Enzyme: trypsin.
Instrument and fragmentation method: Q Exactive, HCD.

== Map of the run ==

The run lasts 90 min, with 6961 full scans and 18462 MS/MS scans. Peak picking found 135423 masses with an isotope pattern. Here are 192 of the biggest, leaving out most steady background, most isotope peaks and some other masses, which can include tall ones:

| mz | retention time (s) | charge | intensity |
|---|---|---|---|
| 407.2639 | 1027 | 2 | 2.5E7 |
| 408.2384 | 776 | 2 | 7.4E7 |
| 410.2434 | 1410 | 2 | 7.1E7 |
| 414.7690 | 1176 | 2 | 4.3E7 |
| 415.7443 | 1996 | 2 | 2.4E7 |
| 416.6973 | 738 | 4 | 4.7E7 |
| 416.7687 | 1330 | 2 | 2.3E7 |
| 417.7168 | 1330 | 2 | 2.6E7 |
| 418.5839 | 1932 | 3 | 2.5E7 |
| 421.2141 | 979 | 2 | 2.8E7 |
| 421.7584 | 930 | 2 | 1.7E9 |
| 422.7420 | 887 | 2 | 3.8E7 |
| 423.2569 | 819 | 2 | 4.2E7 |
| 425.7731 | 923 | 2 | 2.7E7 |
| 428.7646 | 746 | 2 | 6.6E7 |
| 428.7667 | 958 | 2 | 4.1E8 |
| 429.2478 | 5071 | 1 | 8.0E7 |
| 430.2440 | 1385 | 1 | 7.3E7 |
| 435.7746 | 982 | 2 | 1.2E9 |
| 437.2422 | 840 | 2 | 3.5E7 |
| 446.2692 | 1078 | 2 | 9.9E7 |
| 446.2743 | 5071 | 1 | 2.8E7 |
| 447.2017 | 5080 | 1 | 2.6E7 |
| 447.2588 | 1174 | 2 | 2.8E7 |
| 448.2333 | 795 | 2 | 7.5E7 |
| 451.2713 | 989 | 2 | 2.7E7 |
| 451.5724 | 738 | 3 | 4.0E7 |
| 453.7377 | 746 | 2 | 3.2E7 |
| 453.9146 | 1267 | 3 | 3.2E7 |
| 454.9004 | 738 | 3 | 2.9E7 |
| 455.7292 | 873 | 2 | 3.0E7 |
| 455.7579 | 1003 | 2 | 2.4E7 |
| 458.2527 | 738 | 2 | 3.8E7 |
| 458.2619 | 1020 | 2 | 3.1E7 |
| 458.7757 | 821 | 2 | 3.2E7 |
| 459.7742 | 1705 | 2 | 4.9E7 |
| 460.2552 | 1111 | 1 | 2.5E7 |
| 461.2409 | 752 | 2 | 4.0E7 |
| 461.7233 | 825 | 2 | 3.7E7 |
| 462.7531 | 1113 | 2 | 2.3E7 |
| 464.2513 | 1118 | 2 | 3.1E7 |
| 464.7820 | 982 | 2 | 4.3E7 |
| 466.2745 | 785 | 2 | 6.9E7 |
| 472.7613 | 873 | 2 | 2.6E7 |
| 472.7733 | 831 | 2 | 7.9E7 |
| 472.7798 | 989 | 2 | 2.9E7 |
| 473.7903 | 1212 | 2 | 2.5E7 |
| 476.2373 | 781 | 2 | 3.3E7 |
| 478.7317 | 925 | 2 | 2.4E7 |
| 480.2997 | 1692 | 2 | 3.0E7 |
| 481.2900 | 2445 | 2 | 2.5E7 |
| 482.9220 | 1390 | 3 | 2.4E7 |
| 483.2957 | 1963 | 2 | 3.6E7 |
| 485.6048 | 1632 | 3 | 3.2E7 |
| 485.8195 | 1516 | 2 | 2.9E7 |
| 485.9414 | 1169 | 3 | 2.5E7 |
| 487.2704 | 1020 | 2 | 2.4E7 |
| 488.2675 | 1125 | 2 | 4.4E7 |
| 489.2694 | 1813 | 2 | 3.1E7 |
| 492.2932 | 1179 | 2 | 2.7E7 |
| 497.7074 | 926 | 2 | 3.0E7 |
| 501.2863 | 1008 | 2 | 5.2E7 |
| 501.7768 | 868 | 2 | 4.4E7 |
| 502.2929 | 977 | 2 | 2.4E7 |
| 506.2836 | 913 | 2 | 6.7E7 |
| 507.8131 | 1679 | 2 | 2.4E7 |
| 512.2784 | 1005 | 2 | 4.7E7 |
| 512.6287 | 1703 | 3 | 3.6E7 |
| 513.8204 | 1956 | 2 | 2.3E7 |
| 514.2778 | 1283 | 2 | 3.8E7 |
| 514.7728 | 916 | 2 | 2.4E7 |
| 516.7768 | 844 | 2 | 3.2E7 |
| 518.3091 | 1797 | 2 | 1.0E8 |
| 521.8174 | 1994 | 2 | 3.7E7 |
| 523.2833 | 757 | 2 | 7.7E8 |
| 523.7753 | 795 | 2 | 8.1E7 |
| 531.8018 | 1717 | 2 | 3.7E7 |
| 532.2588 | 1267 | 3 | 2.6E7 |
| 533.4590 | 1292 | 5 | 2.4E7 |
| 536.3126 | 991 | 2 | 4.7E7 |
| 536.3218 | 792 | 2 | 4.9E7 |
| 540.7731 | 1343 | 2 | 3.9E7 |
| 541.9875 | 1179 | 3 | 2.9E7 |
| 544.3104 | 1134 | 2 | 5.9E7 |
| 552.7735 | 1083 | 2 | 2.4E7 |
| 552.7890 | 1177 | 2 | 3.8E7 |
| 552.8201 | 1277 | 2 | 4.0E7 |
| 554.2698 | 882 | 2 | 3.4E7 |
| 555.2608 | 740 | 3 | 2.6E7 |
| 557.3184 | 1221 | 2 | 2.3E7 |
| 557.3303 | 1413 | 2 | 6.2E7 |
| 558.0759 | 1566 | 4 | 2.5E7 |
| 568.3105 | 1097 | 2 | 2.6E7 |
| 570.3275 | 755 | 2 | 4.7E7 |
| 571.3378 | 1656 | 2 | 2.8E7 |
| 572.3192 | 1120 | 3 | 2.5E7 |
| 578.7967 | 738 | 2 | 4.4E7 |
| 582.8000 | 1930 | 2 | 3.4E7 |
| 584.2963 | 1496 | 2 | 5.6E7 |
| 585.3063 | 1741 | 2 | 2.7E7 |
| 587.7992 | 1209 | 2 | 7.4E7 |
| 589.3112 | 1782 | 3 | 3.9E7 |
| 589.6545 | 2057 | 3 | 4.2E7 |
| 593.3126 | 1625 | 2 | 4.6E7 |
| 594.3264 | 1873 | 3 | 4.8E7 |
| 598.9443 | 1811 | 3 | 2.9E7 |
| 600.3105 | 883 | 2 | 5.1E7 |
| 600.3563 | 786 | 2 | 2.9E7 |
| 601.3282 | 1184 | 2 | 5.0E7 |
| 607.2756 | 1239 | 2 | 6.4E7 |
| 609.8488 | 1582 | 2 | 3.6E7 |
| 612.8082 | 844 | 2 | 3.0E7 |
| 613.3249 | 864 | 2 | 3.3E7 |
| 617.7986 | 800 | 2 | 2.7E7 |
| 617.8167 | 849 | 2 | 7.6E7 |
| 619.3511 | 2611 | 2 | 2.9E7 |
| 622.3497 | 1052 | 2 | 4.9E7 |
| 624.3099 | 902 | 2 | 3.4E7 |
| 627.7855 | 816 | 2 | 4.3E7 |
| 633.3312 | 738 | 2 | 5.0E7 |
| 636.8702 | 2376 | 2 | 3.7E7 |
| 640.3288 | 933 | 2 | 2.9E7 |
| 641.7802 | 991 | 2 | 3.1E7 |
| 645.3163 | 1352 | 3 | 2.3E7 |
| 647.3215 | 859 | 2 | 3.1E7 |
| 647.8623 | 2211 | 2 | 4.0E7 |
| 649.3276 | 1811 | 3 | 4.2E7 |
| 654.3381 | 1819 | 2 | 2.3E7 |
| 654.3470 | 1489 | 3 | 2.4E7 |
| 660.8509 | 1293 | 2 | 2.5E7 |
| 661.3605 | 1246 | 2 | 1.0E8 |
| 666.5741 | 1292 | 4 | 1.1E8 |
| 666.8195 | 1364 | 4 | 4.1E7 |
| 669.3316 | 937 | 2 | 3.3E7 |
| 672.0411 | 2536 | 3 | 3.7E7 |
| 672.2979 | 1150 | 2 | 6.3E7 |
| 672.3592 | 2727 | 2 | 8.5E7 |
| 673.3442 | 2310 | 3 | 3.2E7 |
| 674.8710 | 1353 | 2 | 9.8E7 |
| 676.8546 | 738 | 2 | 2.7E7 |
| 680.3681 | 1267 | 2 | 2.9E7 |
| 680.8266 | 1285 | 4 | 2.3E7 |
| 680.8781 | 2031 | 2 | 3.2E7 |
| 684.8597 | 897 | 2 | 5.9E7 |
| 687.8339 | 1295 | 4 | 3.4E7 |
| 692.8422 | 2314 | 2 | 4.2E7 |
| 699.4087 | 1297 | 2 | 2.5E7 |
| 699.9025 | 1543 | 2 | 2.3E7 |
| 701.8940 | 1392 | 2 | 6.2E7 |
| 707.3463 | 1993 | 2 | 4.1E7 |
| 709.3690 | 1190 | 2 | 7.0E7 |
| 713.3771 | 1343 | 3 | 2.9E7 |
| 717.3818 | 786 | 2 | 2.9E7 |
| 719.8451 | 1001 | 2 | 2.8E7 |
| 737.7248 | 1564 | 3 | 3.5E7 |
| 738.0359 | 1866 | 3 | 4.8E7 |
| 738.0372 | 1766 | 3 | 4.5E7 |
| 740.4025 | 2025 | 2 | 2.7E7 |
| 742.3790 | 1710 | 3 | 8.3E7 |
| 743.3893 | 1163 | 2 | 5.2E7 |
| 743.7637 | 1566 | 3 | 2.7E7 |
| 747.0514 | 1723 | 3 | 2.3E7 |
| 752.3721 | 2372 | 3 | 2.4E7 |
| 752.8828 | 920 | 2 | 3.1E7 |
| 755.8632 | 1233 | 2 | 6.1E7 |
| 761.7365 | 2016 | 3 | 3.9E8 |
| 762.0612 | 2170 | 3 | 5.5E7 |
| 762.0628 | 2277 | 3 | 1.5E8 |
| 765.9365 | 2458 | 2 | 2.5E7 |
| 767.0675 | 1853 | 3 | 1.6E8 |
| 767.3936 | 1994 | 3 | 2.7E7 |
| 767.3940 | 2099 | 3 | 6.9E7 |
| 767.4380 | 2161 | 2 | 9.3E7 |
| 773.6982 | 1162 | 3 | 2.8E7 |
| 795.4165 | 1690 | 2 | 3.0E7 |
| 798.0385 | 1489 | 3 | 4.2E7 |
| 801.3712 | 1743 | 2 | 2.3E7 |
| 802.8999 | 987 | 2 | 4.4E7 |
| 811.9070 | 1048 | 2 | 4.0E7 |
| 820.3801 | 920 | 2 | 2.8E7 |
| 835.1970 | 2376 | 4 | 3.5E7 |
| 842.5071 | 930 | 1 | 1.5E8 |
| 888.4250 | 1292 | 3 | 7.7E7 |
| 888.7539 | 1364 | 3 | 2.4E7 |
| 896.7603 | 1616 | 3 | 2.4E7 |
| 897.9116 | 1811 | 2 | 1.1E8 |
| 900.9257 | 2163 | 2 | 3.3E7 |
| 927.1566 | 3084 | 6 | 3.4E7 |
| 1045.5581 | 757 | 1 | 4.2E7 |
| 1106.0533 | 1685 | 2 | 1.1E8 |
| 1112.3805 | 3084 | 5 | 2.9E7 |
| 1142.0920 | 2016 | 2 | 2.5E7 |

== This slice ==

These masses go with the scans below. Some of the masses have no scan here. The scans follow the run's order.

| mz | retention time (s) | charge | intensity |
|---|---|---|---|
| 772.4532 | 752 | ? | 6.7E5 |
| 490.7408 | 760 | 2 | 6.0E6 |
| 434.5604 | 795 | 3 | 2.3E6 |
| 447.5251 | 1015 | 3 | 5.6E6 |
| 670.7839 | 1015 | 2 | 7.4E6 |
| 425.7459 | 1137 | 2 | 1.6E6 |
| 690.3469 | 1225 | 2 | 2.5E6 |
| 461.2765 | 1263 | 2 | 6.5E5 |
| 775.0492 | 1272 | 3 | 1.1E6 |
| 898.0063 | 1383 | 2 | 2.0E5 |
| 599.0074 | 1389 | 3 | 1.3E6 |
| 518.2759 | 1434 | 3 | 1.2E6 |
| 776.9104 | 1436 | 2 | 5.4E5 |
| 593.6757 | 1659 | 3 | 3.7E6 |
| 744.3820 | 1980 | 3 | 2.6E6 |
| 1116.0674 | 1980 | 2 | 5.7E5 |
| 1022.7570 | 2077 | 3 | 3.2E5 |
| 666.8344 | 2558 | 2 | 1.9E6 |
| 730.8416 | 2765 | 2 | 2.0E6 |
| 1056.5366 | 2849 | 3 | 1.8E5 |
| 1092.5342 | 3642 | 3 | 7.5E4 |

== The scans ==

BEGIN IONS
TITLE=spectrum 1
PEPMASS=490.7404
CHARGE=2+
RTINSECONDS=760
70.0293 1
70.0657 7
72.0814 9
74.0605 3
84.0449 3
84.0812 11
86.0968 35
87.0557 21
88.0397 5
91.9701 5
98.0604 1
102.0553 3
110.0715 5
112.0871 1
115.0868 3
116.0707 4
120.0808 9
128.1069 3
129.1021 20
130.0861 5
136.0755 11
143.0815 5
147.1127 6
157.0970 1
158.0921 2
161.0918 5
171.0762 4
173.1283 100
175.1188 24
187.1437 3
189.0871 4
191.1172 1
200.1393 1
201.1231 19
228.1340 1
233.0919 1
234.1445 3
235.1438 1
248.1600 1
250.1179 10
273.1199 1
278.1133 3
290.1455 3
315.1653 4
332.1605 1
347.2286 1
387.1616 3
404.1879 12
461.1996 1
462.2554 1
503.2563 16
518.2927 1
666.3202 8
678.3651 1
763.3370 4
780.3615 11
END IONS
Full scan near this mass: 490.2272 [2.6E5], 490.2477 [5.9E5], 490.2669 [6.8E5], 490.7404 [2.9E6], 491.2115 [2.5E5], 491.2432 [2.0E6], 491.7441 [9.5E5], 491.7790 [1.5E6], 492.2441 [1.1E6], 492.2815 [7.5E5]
Peptide matches:
  SLNYVNDR, probability 0.90
Peak labels: {"y1": 175.1188, "y2": 290.1455, "y3": 404.1879, "y4": 503.2563, "y5": 666.3202, "y6": 780.3615, "b2": 201.1231, "b3": 315.1653, "y1-NH3": 158.0921, "y2-NH3": 273.1199, "y3-NH3": 387.1616, "y6-NH3": 763.3370, "b4-NH3": 461.1996, "a2": 173.1283, "int LN-CO": 200.1393, "int LN": 228.1340, "int NY-CO": 250.1179, "int NY": 278.1133, "Imm-V": 72.0814, "Imm-L/I": 86.0968, "Imm-N": 87.0557, "Imm-D": 88.0397, "Imm-R-NH3": 112.0871, "Imm-Y": 136.0755}

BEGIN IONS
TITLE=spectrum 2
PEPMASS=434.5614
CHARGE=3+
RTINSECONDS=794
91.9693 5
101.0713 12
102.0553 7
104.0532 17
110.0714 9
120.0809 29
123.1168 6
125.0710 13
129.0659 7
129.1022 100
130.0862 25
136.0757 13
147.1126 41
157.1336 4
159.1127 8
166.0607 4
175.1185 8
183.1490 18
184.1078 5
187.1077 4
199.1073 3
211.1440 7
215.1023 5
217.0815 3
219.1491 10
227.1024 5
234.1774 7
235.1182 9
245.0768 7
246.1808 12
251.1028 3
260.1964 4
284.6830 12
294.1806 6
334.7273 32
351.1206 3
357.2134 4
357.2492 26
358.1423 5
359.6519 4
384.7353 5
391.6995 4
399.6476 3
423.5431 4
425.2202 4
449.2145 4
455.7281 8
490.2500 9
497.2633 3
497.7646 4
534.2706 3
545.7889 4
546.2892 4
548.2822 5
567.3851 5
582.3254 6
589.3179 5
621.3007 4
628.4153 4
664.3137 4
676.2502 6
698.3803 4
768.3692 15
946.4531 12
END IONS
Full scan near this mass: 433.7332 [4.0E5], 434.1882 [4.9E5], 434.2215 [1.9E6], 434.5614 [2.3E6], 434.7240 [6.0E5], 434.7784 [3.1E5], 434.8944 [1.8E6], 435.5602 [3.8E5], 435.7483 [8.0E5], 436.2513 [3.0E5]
Peptide matches:
  AGVKPEMVDEVK, probability 0.90
Peak labels: {"y1": 147.1126, "y2": 246.1808, "y4": 490.2500, "y5": 589.3179, "y8": 946.4531, "b2": 129.0659, "b6": 582.3254, "y1-H2O": 129.1022, "y1-NH3": 130.0862, "y3-H2O": 357.2134, "a2": 101.0713, "int PEM": 358.1423, "Imm-E": 102.0553, "Imm-M": 104.0532}

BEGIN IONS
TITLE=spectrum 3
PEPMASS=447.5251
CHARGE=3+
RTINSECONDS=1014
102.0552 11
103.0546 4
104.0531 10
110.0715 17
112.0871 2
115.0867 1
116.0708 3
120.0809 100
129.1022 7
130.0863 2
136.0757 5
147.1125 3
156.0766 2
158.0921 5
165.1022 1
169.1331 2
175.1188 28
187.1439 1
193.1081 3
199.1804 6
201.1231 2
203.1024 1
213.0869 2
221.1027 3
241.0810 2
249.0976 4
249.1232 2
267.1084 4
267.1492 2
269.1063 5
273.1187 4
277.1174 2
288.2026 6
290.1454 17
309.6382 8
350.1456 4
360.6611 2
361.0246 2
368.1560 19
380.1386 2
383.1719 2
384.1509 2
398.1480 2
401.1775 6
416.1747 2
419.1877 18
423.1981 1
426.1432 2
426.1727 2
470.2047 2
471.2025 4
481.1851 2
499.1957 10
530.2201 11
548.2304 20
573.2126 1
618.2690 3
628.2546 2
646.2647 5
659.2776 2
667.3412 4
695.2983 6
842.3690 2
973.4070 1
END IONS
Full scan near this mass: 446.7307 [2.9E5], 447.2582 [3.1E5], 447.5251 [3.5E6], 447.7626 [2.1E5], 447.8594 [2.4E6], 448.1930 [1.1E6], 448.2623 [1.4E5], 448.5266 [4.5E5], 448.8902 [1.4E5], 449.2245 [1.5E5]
Peptide matches:
  TEHMFFEEDR, probability 0.99
Peak labels: {"y1": 175.1188, "y2": 290.1454, "y3": 419.1877, "y4": 548.2304, "y5": 695.2983, "y6": 842.3690, "y7": 973.4070, "b3": 368.1560, "b4": 499.1957, "b5": 646.2647, "y1-NH3": 158.0921, "y2-NH3": 273.1187, "y3-H2O": 401.1775, "y4-H2O": 530.2201, "b2-H2O": 213.0869, "b3-H2O": 350.1456, "b4-H2O": 481.1851, "b5-H2O": 628.2546, "a2": 203.1024, "a4": 471.2025, "a5": 618.2690, "int EH-H2O": 249.0976, "int FE-CO": 249.1232, "int EH": 267.1084, "int HM": 269.1063, "int FE": 277.1174, "int EHM-H2O": 380.1386, "int EHM": 398.1480, "int HMF": 416.1747, "Imm-E": 102.0552, "Imm-M": 104.0531, "Imm-H": 110.0715, "Imm-R-NH3": 112.0871, "Imm-F": 120.0809}

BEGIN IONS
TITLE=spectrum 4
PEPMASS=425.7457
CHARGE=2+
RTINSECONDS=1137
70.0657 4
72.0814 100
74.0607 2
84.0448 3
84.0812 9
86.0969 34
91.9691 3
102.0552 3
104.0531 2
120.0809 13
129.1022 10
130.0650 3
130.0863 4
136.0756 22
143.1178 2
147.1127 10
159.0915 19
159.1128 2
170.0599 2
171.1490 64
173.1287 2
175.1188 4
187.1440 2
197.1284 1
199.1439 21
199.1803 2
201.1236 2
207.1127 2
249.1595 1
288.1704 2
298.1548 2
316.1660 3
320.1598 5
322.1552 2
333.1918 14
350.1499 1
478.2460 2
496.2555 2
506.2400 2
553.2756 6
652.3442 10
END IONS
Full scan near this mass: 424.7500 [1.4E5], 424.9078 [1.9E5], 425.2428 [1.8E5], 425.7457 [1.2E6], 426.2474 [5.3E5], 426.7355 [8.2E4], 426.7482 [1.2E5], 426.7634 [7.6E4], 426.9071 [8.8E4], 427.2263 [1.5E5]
Peptide matches:
  VVVGYWK, probability 0.99
Peak labels: {"y1": 147.1127, "y2": 333.1918, "y3": 496.2555, "y4": 553.2756, "y5": 652.3442, "b2": 199.1439, "y1-H2O": 129.1022, "y1-NH3": 130.0863, "y2-NH3": 316.1660, "y3-H2O": 478.2460, "a2": 171.1490, "int VGY": 320.1598, "int YW-CO": 322.1552, "int YW": 350.1499, "int VGYW": 506.2400, "Imm-V": 72.0814, "Imm-K-NH3": 84.0812, "Imm-Y": 136.0756, "Imm-W": 159.0915}

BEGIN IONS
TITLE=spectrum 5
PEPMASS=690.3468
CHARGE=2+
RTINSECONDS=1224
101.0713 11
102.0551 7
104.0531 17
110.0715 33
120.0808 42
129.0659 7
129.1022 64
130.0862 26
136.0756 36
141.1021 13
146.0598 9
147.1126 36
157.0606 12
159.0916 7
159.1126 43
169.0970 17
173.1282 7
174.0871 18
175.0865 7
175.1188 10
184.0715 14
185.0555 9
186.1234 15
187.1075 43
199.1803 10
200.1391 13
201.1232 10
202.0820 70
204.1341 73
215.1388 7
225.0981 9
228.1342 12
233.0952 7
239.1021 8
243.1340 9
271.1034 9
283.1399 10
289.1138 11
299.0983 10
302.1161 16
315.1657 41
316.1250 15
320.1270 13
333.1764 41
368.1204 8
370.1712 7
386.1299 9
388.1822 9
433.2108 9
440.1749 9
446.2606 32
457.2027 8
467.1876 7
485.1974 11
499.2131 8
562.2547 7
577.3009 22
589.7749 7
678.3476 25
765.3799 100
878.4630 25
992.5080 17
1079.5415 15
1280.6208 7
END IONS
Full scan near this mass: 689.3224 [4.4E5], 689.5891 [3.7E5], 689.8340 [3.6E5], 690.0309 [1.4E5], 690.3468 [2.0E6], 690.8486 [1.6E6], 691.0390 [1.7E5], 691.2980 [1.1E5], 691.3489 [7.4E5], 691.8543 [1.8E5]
Peptide matches:
  VSNSNISTMLEGK, probability 0.99
Peak labels: {"y1": 147.1126, "y2": 204.1341, "y3": 333.1764, "y4": 446.2606, "y5": 577.3009, "y6": 678.3476, "y7": 765.3799, "y8": 878.4630, "y9": 992.5080, "y10": 1079.5415, "y12": 1280.6208, "b2": 187.1075, "b4": 388.1822, "y1-H2O": 129.1022, "y1-NH3": 130.0862, "y2-H2O": 186.1234, "y3-H2O": 315.1657, "b2-H2O": 169.0970, "b3-H2O": 283.1399, "b4-H2O": 370.1712, "b5-NH3": 485.1974, "a2": 159.1126, "int IS-CO": 173.1282, "int SN-CO": 174.0871, "int SN-H2O": 184.0715, "int NI-CO": 200.1391, "int IS": 201.1232, "int SN": 202.0820, "int LE-CO": 215.1388, "int NI": 228.1342, "int TM": 233.0952, "int LE": 243.1340, "int SNS-H2O": 271.1034, "int SNS": 289.1138, "int STM-H2O": 302.1161, "int NSN": 316.1250, "int STM": 320.1270, "int ISTM": 433.2108, "Imm-E": 102.0551, "Imm-M": 104.0531}

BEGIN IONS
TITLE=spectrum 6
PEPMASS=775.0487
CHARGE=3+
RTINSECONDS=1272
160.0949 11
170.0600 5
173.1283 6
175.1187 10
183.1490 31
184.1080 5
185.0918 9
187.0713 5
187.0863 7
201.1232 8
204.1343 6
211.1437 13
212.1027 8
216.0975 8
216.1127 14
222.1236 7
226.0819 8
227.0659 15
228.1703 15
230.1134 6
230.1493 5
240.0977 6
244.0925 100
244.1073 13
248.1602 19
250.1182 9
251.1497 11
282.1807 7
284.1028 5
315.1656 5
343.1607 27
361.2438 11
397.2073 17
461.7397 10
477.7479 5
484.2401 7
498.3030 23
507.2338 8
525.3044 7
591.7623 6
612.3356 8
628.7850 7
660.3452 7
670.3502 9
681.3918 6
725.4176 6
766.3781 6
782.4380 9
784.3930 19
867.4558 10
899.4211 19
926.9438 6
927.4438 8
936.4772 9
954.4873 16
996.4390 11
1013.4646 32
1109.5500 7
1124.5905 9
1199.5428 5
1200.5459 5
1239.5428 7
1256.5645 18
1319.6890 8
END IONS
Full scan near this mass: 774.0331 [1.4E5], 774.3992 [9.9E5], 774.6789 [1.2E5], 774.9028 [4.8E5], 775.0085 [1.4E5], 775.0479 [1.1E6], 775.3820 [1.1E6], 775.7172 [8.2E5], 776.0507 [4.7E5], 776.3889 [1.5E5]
Peptide matches:
  DQVKPIADSLGWNDNGDHLTK, probability 0.99
Peak labels: {"y2": 248.1602, "y3": 361.2438, "y4": 498.3030, "y6": 670.3502, "y7": 784.3930, "y8": 899.4211, "y9": 1013.4646, "y9²⁺": 507.2338, "y10": 1199.5428, "y11": 1256.5645, "y11²⁺": 628.7850, "y17²⁺": 926.9438, "b2": 244.0925, "b3": 343.1607, "b6": 681.3918, "b8": 867.4558, "b9": 954.4873, "b9²⁺": 477.7479, "b11": 1124.5905, "y2-H2O": 230.1493, "y7-H2O": 766.3781, "y9-NH3": 996.4390, "y10-NH3²⁺": 591.7623, "y11-NH3": 1239.5428, "b2-H2O": 226.0819, "b2-NH3": 227.0659, "b9-H2O": 936.4772, "a2": 216.0975, "a3": 315.1656, "int SL-CO": 173.1283, "int PI-CO": 183.1490, "int AD": 187.0713, "int SL": 201.1232, "int PI": 211.1437, "int GW-CO": 216.1127, "int VK": 228.1703, "int GW": 244.1073, "int HL": 251.1497, "int PIA": 282.1807, "int PIAD": 397.2073, "int PIADS": 484.2401, "y17²⁺ isotope": 927.4438, "y10 isotope": 1200.5459}

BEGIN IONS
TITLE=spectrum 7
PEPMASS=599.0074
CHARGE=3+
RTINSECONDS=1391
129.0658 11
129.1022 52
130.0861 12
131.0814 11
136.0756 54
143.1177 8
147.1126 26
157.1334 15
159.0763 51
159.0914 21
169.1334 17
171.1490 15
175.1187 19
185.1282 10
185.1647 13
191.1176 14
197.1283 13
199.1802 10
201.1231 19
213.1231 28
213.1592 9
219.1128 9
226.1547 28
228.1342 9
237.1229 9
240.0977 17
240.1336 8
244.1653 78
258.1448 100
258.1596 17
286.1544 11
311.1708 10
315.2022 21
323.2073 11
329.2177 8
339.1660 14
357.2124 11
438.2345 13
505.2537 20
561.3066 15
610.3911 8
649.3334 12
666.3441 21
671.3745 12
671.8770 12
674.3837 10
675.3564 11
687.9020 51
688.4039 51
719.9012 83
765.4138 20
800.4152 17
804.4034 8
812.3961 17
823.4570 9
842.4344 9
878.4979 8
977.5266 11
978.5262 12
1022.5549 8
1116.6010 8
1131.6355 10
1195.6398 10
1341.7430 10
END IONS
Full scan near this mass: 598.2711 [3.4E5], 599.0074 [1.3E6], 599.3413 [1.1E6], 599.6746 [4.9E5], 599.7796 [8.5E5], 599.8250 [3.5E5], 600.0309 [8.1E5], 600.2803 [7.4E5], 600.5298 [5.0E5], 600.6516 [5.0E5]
Peptide matches:
  TGVVPPKDIDVIM(+15.99)VAPK, probability 0.99
Peak labels: {"y1": 147.1126, "y2": 244.1653, "y3": 315.2022, "y5": 561.3066, "y6": 674.3837, "y10": 1116.6010, "y12": 1341.7430, "y12²⁺": 671.3745, "y13²⁺": 719.9012, "b2": 159.0763, "b3": 258.1448, "b4": 357.2124, "b10": 1022.5549, "y1-H2O": 129.1022, "y1-NH3": 130.0861, "y2-H2O": 226.1547, "y6-CH4SO": 610.3911, "y13-CH4SO²⁺": 687.9020, "b3-H2O": 240.1336, "a2": 131.0814, "a4": 329.2177, "int PPK": 323.2073, "int PPKD": 438.2345, "int PPKDID": 666.3441, "y12²⁺ isotope": 671.8770, "y13-CH4SO²⁺ isotope": 688.4039}

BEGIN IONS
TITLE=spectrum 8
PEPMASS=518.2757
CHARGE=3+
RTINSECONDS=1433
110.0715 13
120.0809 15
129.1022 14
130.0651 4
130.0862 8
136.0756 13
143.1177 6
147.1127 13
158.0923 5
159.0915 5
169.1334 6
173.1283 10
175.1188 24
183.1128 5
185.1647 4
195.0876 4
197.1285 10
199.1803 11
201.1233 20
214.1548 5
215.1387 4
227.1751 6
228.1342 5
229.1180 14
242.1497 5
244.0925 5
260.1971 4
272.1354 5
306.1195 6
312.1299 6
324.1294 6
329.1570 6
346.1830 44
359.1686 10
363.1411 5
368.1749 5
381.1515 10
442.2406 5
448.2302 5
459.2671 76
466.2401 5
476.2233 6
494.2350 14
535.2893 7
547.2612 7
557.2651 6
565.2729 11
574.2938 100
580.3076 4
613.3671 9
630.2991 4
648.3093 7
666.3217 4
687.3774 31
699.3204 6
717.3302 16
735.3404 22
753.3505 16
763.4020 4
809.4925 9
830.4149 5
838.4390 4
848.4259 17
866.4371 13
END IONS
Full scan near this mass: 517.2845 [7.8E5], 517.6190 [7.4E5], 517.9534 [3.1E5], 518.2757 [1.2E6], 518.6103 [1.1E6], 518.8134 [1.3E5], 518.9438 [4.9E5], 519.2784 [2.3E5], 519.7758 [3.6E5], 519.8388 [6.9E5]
Peptide matches:
  EGHGIATSLIDLGNR, probability 0.99
Peak labels: {"y1": 175.1188, "y3": 346.1830, "y4": 459.2671, "y5": 574.2938, "y6": 687.3774, "b3": 324.1294, "b4": 381.1515, "b5": 494.2350, "b6": 565.2729, "b7": 666.3217, "b8": 753.3505, "b9": 866.4371, "y1-NH3": 158.0923, "y2-NH3": 272.1354, "y3-NH3": 329.1570, "y4-NH3": 442.2406, "y5-NH3": 557.2651, "b3-H2O": 306.1195, "b4-H2O": 363.1411, "b5-H2O": 476.2233, "b6-H2O": 547.2612, "b7-H2O": 648.3093, "b8-H2O": 735.3404, "b8-H2O²⁺": 368.1749, "b9-H2O": 848.4259, "a5": 466.2401, "a9": 838.4390, "int SL-CO": 173.1283, "int SL-H2O": 183.1128, "int GH": 195.0876, "int LI-CO": 199.1803, "int SL": 201.1233, "int LI": 227.1751, "int ID": 229.1180, "int GIA": 242.1497, "Imm-H": 110.0715}

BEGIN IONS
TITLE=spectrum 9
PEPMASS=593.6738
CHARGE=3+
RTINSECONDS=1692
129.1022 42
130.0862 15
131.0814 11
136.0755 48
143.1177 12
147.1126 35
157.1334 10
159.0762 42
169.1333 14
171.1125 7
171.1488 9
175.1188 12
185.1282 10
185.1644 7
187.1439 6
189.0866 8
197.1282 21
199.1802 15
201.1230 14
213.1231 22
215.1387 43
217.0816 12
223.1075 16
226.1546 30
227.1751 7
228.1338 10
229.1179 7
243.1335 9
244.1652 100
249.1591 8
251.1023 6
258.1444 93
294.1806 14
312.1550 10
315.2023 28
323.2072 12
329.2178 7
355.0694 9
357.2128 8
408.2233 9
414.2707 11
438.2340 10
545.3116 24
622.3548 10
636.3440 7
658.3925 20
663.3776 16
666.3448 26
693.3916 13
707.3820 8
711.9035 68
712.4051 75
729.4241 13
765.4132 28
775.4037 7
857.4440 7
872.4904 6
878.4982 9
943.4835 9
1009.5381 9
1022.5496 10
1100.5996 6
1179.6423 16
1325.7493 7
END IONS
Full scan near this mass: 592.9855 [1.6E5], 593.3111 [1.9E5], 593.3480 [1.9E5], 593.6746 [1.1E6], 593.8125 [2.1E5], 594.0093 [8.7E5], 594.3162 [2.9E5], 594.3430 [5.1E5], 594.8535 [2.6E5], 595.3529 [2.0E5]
Against scan 7, the neutral mass is about 16.00 Da lighter. Recurring here: that scan's b2, b3, b4, b10, y1, y2 and y3. Moved by the same mass, divided by the ion's charge: scan 7's y5 to 545.3116, y6 to 658.3925, y10 to 1100.5996, y12 to 1325.7493, y12²⁺ to 663.3776.
Peptide matches:
  TGVVPPKDIDVIMVAPK, probability 0.99
Peak labels: {"y1": 147.1126, "y2": 244.1652, "y3": 315.2023, "y4": 414.2707, "y5": 545.3116, "y6": 658.3925, "y8": 872.4904, "y10": 1100.5996, "y12": 1325.7493, "y12²⁺": 663.3776, "y13²⁺": 711.9035, "b2": 159.0762, "b3": 258.1444, "b4": 357.2128, "b10": 1022.5496, "y1-H2O": 129.1022, "y1-NH3": 130.0862, "y2-H2O": 226.1546, "a2": 131.0814, "a4": 329.2178, "int VA-CO": 143.1177, "int VP-CO": 169.1333, "int VA": 171.1125, "int VP": 197.1282, "int DI-CO": 201.1230, "int DI": 229.1179, "int VPP": 294.1806, "int PPK": 323.2072, "int PPKD": 438.2340, "int PPKDID": 666.3448, "y13²⁺ isotope": 712.4051}

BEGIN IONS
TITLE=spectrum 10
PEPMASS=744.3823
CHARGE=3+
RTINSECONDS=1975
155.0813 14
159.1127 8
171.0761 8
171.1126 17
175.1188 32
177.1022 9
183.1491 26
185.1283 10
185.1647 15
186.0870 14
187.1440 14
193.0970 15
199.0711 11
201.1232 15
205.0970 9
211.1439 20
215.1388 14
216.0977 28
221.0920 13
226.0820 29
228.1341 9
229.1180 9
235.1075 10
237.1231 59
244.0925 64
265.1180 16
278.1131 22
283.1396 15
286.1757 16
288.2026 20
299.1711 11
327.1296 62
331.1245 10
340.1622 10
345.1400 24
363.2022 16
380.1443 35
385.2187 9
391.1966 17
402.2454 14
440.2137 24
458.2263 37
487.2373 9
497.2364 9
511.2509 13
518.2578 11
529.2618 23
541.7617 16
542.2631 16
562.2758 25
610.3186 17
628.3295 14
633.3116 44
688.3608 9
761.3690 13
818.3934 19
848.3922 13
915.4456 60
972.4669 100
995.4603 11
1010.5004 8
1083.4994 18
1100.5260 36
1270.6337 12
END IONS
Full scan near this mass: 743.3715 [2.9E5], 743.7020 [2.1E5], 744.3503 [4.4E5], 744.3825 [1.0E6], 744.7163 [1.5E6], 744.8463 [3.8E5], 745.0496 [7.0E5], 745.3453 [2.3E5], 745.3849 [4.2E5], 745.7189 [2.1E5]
Peptide matches:
  NETIAVIGYGIQGPGQAC(+57.02)NLR, probability 0.99
Peak labels: {"y1": 175.1188, "y2": 288.2026, "y3": 402.2454, "y4": 562.2758, "y5": 633.3116, "y6": 761.3690, "y7": 818.3934, "y8": 915.4456, "y9": 972.4669, "y10": 1100.5260, "y12": 1270.6337, "b2": 244.0925, "b3": 345.1400, "b4": 458.2263, "b5": 529.2618, "b6": 628.3295, "y3-NH3": 385.2187, "y10-NH3": 1083.4994, "b2-H2O": 226.0820, "b3-H2O": 327.1296, "b4-H2O": 440.2137, "b5-H2O": 511.2509, "b6-H2O": 610.3186, "a2": 216.0977, "int GP": 155.0813, "int AV": 171.1126, "int IA": 185.1283, "int QG": 186.0870, "int TI-CO": 187.1440, "int GY-CO": 193.0970, "int TI": 215.1388, "int GY": 221.0920, "int NL": 228.1341, "int GYG": 278.1131, "int QGP": 283.1396, "int TIA": 286.1757, "int GIQ": 299.1711, "int QGPG": 340.1622, "int IGYG": 391.1966}

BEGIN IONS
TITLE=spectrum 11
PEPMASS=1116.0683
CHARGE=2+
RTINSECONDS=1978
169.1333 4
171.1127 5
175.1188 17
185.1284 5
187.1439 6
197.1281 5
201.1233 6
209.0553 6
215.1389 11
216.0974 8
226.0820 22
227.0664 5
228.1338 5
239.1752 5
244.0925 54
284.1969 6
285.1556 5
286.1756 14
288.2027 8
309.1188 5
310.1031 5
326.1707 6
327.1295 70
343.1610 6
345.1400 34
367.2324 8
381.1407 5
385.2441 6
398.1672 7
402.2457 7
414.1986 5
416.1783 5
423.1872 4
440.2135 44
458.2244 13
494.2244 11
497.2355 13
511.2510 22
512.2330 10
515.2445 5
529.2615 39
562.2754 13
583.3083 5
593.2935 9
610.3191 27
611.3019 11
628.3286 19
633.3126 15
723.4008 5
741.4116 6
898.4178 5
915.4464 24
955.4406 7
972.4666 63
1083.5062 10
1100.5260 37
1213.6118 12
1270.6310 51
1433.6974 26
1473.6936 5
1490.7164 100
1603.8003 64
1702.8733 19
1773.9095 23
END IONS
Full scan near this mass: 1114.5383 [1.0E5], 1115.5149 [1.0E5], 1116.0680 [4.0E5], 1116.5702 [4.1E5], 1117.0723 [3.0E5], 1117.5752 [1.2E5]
Same neutral mass as scan 10, in a different charge state and at about the same time. Shared peaks include scan 10's y2, y3, y4, y5, y8, y9, y10 and y12.
Peptide matches:
  NETIAVIGYGIQGPGQAC(+57.02)NLR, probability 0.99
Peak labels: {"y1": 175.1188, "y2": 288.2027, "y3": 402.2457, "y4": 562.2754, "y5": 633.3126, "y8": 915.4464, "y9": 972.4666, "y10": 1100.5260, "y11": 1213.6118, "y12": 1270.6310, "y13": 1433.6974, "y14": 1490.7164, "y15": 1603.8003, "y16": 1702.8733, "y17": 1773.9095, "b2": 244.0925, "b3": 345.1400, "b4": 458.2244, "b5": 529.2615, "b6": 628.3286, "b7": 741.4116, "y8-NH3": 898.4178, "y9-NH3": 955.4406, "y10-NH3": 1083.5062, "y14-NH3": 1473.6936, "b2-H2O": 226.0820, "b2-NH3": 227.0664, "b3-H2O": 327.1295, "b4-H2O": 440.2135, "b5-H2O": 511.2510, "b5-NH3": 512.2330, "b6-H2O": 610.3191, "b6-NH3": 611.3019, "b7-H2O": 723.4008, "a2": 216.0974, "int AV": 171.1127, "int IA": 185.1284, "int TI-CO": 187.1439, "int TI-H2O": 197.1281, "int TI": 215.1389, "int NL": 228.1338, "int IAV": 284.1969, "int TIA": 286.1756, "int TIAV": 385.2441}

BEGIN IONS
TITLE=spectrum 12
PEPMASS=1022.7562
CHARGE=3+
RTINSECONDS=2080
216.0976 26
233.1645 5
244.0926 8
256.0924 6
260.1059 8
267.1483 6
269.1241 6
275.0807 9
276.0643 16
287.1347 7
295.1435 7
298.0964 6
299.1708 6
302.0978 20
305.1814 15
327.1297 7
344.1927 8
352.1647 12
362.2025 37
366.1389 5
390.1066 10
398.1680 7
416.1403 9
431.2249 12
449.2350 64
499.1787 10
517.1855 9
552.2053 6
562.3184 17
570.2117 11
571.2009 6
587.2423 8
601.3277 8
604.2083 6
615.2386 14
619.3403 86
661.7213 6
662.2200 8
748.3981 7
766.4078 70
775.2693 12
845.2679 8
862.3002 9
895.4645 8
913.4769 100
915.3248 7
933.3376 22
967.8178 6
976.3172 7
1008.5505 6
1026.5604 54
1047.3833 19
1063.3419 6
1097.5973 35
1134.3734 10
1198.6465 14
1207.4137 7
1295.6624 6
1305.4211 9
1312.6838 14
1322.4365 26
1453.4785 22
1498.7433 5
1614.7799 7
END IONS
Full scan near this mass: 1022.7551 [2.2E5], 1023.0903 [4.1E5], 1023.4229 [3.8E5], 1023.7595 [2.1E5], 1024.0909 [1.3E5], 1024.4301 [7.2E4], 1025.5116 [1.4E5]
Peptide matches: no confident match

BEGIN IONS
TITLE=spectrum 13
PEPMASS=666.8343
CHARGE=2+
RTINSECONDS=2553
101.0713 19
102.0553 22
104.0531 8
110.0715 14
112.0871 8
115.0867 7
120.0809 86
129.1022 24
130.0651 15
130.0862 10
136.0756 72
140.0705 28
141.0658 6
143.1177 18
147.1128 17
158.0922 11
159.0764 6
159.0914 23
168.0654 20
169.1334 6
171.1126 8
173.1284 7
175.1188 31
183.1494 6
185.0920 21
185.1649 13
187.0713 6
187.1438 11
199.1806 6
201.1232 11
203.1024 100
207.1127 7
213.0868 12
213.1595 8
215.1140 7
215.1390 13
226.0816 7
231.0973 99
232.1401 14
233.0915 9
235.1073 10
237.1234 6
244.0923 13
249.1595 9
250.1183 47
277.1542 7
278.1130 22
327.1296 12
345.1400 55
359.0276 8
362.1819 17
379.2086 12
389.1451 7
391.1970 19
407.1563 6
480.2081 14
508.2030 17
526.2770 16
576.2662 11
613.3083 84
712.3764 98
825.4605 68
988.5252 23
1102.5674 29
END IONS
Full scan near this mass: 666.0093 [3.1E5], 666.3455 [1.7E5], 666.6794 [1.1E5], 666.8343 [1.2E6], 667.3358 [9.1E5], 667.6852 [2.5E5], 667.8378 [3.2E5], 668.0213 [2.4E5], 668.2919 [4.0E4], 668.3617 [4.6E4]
Peptide matches:
  TENYLVSFFGR, probability 0.99
Peak labels: {"y1": 175.1188, "y2": 232.1401, "y3": 379.2086, "y4": 526.2770, "y5": 613.3083, "y6": 712.3764, "y7": 825.4605, "y8": 988.5252, "y9": 1102.5674, "b2": 231.0973, "b3": 345.1400, "b4": 508.2030, "y1-NH3": 158.0922, "y2-NH3": 215.1140, "y3-NH3": 362.1819, "b2-H2O": 213.0868, "b3-H2O": 327.1296, "a2": 203.1024, "a4": 480.2081, "int LV-CO": 185.1649, "int SF-CO": 207.1127, "int LV": 213.1595, "int EN-H2O": 226.0816, "int SF": 235.1073, "int EN": 244.0923, "int YL-CO": 249.1595, "int NY-CO": 250.1183, "int YL": 277.1542, "int NY": 278.1130, "int ENY-H2O": 389.1451, "int NYL": 391.1970, "int ENY": 407.1563, "Imm-E": 102.0553, "Imm-R-NH3": 112.0871, "Imm-F": 120.0809, "Imm-Y": 136.0756}

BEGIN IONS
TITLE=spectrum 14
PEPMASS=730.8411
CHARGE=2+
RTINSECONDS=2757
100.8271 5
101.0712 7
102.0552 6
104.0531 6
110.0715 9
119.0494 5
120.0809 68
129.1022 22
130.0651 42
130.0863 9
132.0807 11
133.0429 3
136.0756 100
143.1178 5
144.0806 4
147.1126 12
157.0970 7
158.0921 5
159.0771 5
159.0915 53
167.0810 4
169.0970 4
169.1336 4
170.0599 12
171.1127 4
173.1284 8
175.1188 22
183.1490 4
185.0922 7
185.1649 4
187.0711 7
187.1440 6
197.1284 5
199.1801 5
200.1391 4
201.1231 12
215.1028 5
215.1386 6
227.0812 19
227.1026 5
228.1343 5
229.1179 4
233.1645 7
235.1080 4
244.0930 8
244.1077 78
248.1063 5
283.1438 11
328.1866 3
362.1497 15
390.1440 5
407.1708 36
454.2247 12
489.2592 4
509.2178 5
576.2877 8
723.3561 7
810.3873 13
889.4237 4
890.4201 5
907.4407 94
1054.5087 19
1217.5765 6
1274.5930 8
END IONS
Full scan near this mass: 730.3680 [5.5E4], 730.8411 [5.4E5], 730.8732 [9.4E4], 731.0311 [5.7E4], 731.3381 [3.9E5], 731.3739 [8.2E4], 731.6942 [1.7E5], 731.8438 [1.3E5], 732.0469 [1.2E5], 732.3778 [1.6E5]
Peptide matches:
  WGYFPSFSAGWR, probability 0.95
Peak labels: {"y1": 175.1188, "y4": 489.2592, "y5": 576.2877, "y6": 723.3561, "y7": 810.3873, "y8": 907.4407, "y8²⁺": 454.2247, "y9": 1054.5087, "y10": 1217.5765, "y11": 1274.5930, "b2": 244.1077, "b3": 407.1708, "y1-NH3": 158.0921, "y8-H2O": 889.4237, "y8-NH3": 890.4201, "int PS-CO": 157.0970, "int SA": 159.0771, "int PS-H2O": 167.0810, "int PS": 185.0922, "int SF": 235.1080, "Imm-F": 120.0809, "Imm-Y": 136.0756, "Imm-W": 159.0915}

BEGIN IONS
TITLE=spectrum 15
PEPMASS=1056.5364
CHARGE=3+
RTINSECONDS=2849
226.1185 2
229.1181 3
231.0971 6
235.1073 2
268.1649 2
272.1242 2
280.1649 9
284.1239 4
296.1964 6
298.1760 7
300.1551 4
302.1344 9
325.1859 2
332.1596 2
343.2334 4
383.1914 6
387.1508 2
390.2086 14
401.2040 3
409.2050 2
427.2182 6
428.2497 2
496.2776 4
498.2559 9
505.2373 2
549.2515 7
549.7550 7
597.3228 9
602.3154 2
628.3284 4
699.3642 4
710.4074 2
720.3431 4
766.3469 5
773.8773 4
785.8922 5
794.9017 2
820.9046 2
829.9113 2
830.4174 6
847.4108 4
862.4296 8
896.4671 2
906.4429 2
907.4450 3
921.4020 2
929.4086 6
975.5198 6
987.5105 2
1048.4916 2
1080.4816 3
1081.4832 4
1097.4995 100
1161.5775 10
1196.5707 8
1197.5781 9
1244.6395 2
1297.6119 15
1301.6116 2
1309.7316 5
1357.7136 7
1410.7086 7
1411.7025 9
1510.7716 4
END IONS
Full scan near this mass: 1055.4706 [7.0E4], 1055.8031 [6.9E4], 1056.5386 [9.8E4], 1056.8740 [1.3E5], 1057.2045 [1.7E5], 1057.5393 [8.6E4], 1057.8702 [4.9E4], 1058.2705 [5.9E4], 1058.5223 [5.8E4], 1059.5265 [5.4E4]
Peptide matches:
  LKADAEAYLGEPVTEAVITVPAYFNDSQR, probability 0.99
Peak labels: {"y3": 390.2086, "y4": 505.2373, "y6": 766.3469, "y7": 929.4086, "y9": 1097.4995, "y9²⁺": 549.2515, "y10": 1196.5707, "y11": 1297.6119, "y12": 1410.7086, "b4": 428.2497, "b6": 628.3284, "b7": 699.3642, "b8": 862.4296, "b9": 975.5198, "b11": 1161.5775, "b13": 1357.7136, "b16²⁺": 829.9113, "y9-NH3": 1080.4816, "b3-NH3": 296.1964, "b15-NH3²⁺": 785.8922, "b16-H2O²⁺": 820.9046, "int TE": 231.0971, "int AY": 235.1073, "int VPA": 268.1649, "int AEA": 272.1242, "int PVT-H2O": 280.1649, "int GEP": 284.1239, "int PVT": 298.1760, "int LGE": 300.1551, "int TEA": 302.1344, "int PAY": 332.1596, "int GEPV": 383.1914, "int ADAE": 387.1508, "int VTEA": 401.2040, "int EPVT": 427.2182, "int PVTEA": 498.2559, "int PVTEAV": 597.3228, "y9²⁺ isotope": 549.7550, "y10 isotope": 1197.5781, "y12 isotope": 1411.7025}

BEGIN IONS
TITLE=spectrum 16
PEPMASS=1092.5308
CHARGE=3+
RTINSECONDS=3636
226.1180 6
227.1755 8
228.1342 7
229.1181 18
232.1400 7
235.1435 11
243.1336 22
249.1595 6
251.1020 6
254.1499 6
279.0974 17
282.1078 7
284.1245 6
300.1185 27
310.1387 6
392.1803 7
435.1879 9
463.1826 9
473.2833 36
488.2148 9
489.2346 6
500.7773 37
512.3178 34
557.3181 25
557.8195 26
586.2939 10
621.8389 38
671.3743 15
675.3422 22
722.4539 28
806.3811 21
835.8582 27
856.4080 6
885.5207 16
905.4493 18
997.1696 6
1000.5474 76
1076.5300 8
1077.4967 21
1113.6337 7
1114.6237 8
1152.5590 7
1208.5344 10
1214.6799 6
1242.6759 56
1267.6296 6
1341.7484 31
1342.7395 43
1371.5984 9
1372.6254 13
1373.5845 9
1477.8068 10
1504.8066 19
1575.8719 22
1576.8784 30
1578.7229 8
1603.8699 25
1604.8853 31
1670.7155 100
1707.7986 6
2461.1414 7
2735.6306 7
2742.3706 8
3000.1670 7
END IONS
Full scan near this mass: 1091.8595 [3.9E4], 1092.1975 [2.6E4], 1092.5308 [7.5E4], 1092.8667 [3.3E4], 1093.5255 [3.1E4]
Peptide matches: unknown

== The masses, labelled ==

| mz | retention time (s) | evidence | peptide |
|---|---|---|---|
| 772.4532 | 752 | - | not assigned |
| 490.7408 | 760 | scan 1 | SLNYVNDR |
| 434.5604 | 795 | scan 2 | AGVKPEMVDEVK |
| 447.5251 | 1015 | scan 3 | TEHMFFEEDR |
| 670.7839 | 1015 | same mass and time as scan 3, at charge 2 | TEHMFFEEDR |
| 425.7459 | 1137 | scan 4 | VVVGYWK |
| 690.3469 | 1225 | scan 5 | VSNSNISTMLEGK |
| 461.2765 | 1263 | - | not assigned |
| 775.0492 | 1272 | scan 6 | DQVKPIADSLGWNDNGDHLTK |
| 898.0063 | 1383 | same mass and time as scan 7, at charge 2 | TGVVPPKDIDVIM(+15.99)VAPK |
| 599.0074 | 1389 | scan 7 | TGVVPPKDIDVIM(+15.99)VAPK |
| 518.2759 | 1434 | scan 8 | EGHGIATSLIDLGNR |
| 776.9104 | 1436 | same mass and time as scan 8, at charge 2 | EGHGIATSLIDLGNR |
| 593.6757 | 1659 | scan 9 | TGVVPPKDIDVIMVAPK |
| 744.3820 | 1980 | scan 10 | NETIAVIGYGIQGPGQAC(+57.02)NLR |
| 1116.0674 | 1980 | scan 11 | NETIAVIGYGIQGPGQAC(+57.02)NLR |
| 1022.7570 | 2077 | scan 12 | not assigned |
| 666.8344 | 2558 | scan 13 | TENYLVSFFGR |
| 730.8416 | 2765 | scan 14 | WGYFPSFSAGWR |
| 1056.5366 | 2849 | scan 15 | LKADAEAYLGEPVTEAVITVPAYFNDSQR |
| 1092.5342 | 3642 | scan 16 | not assigned |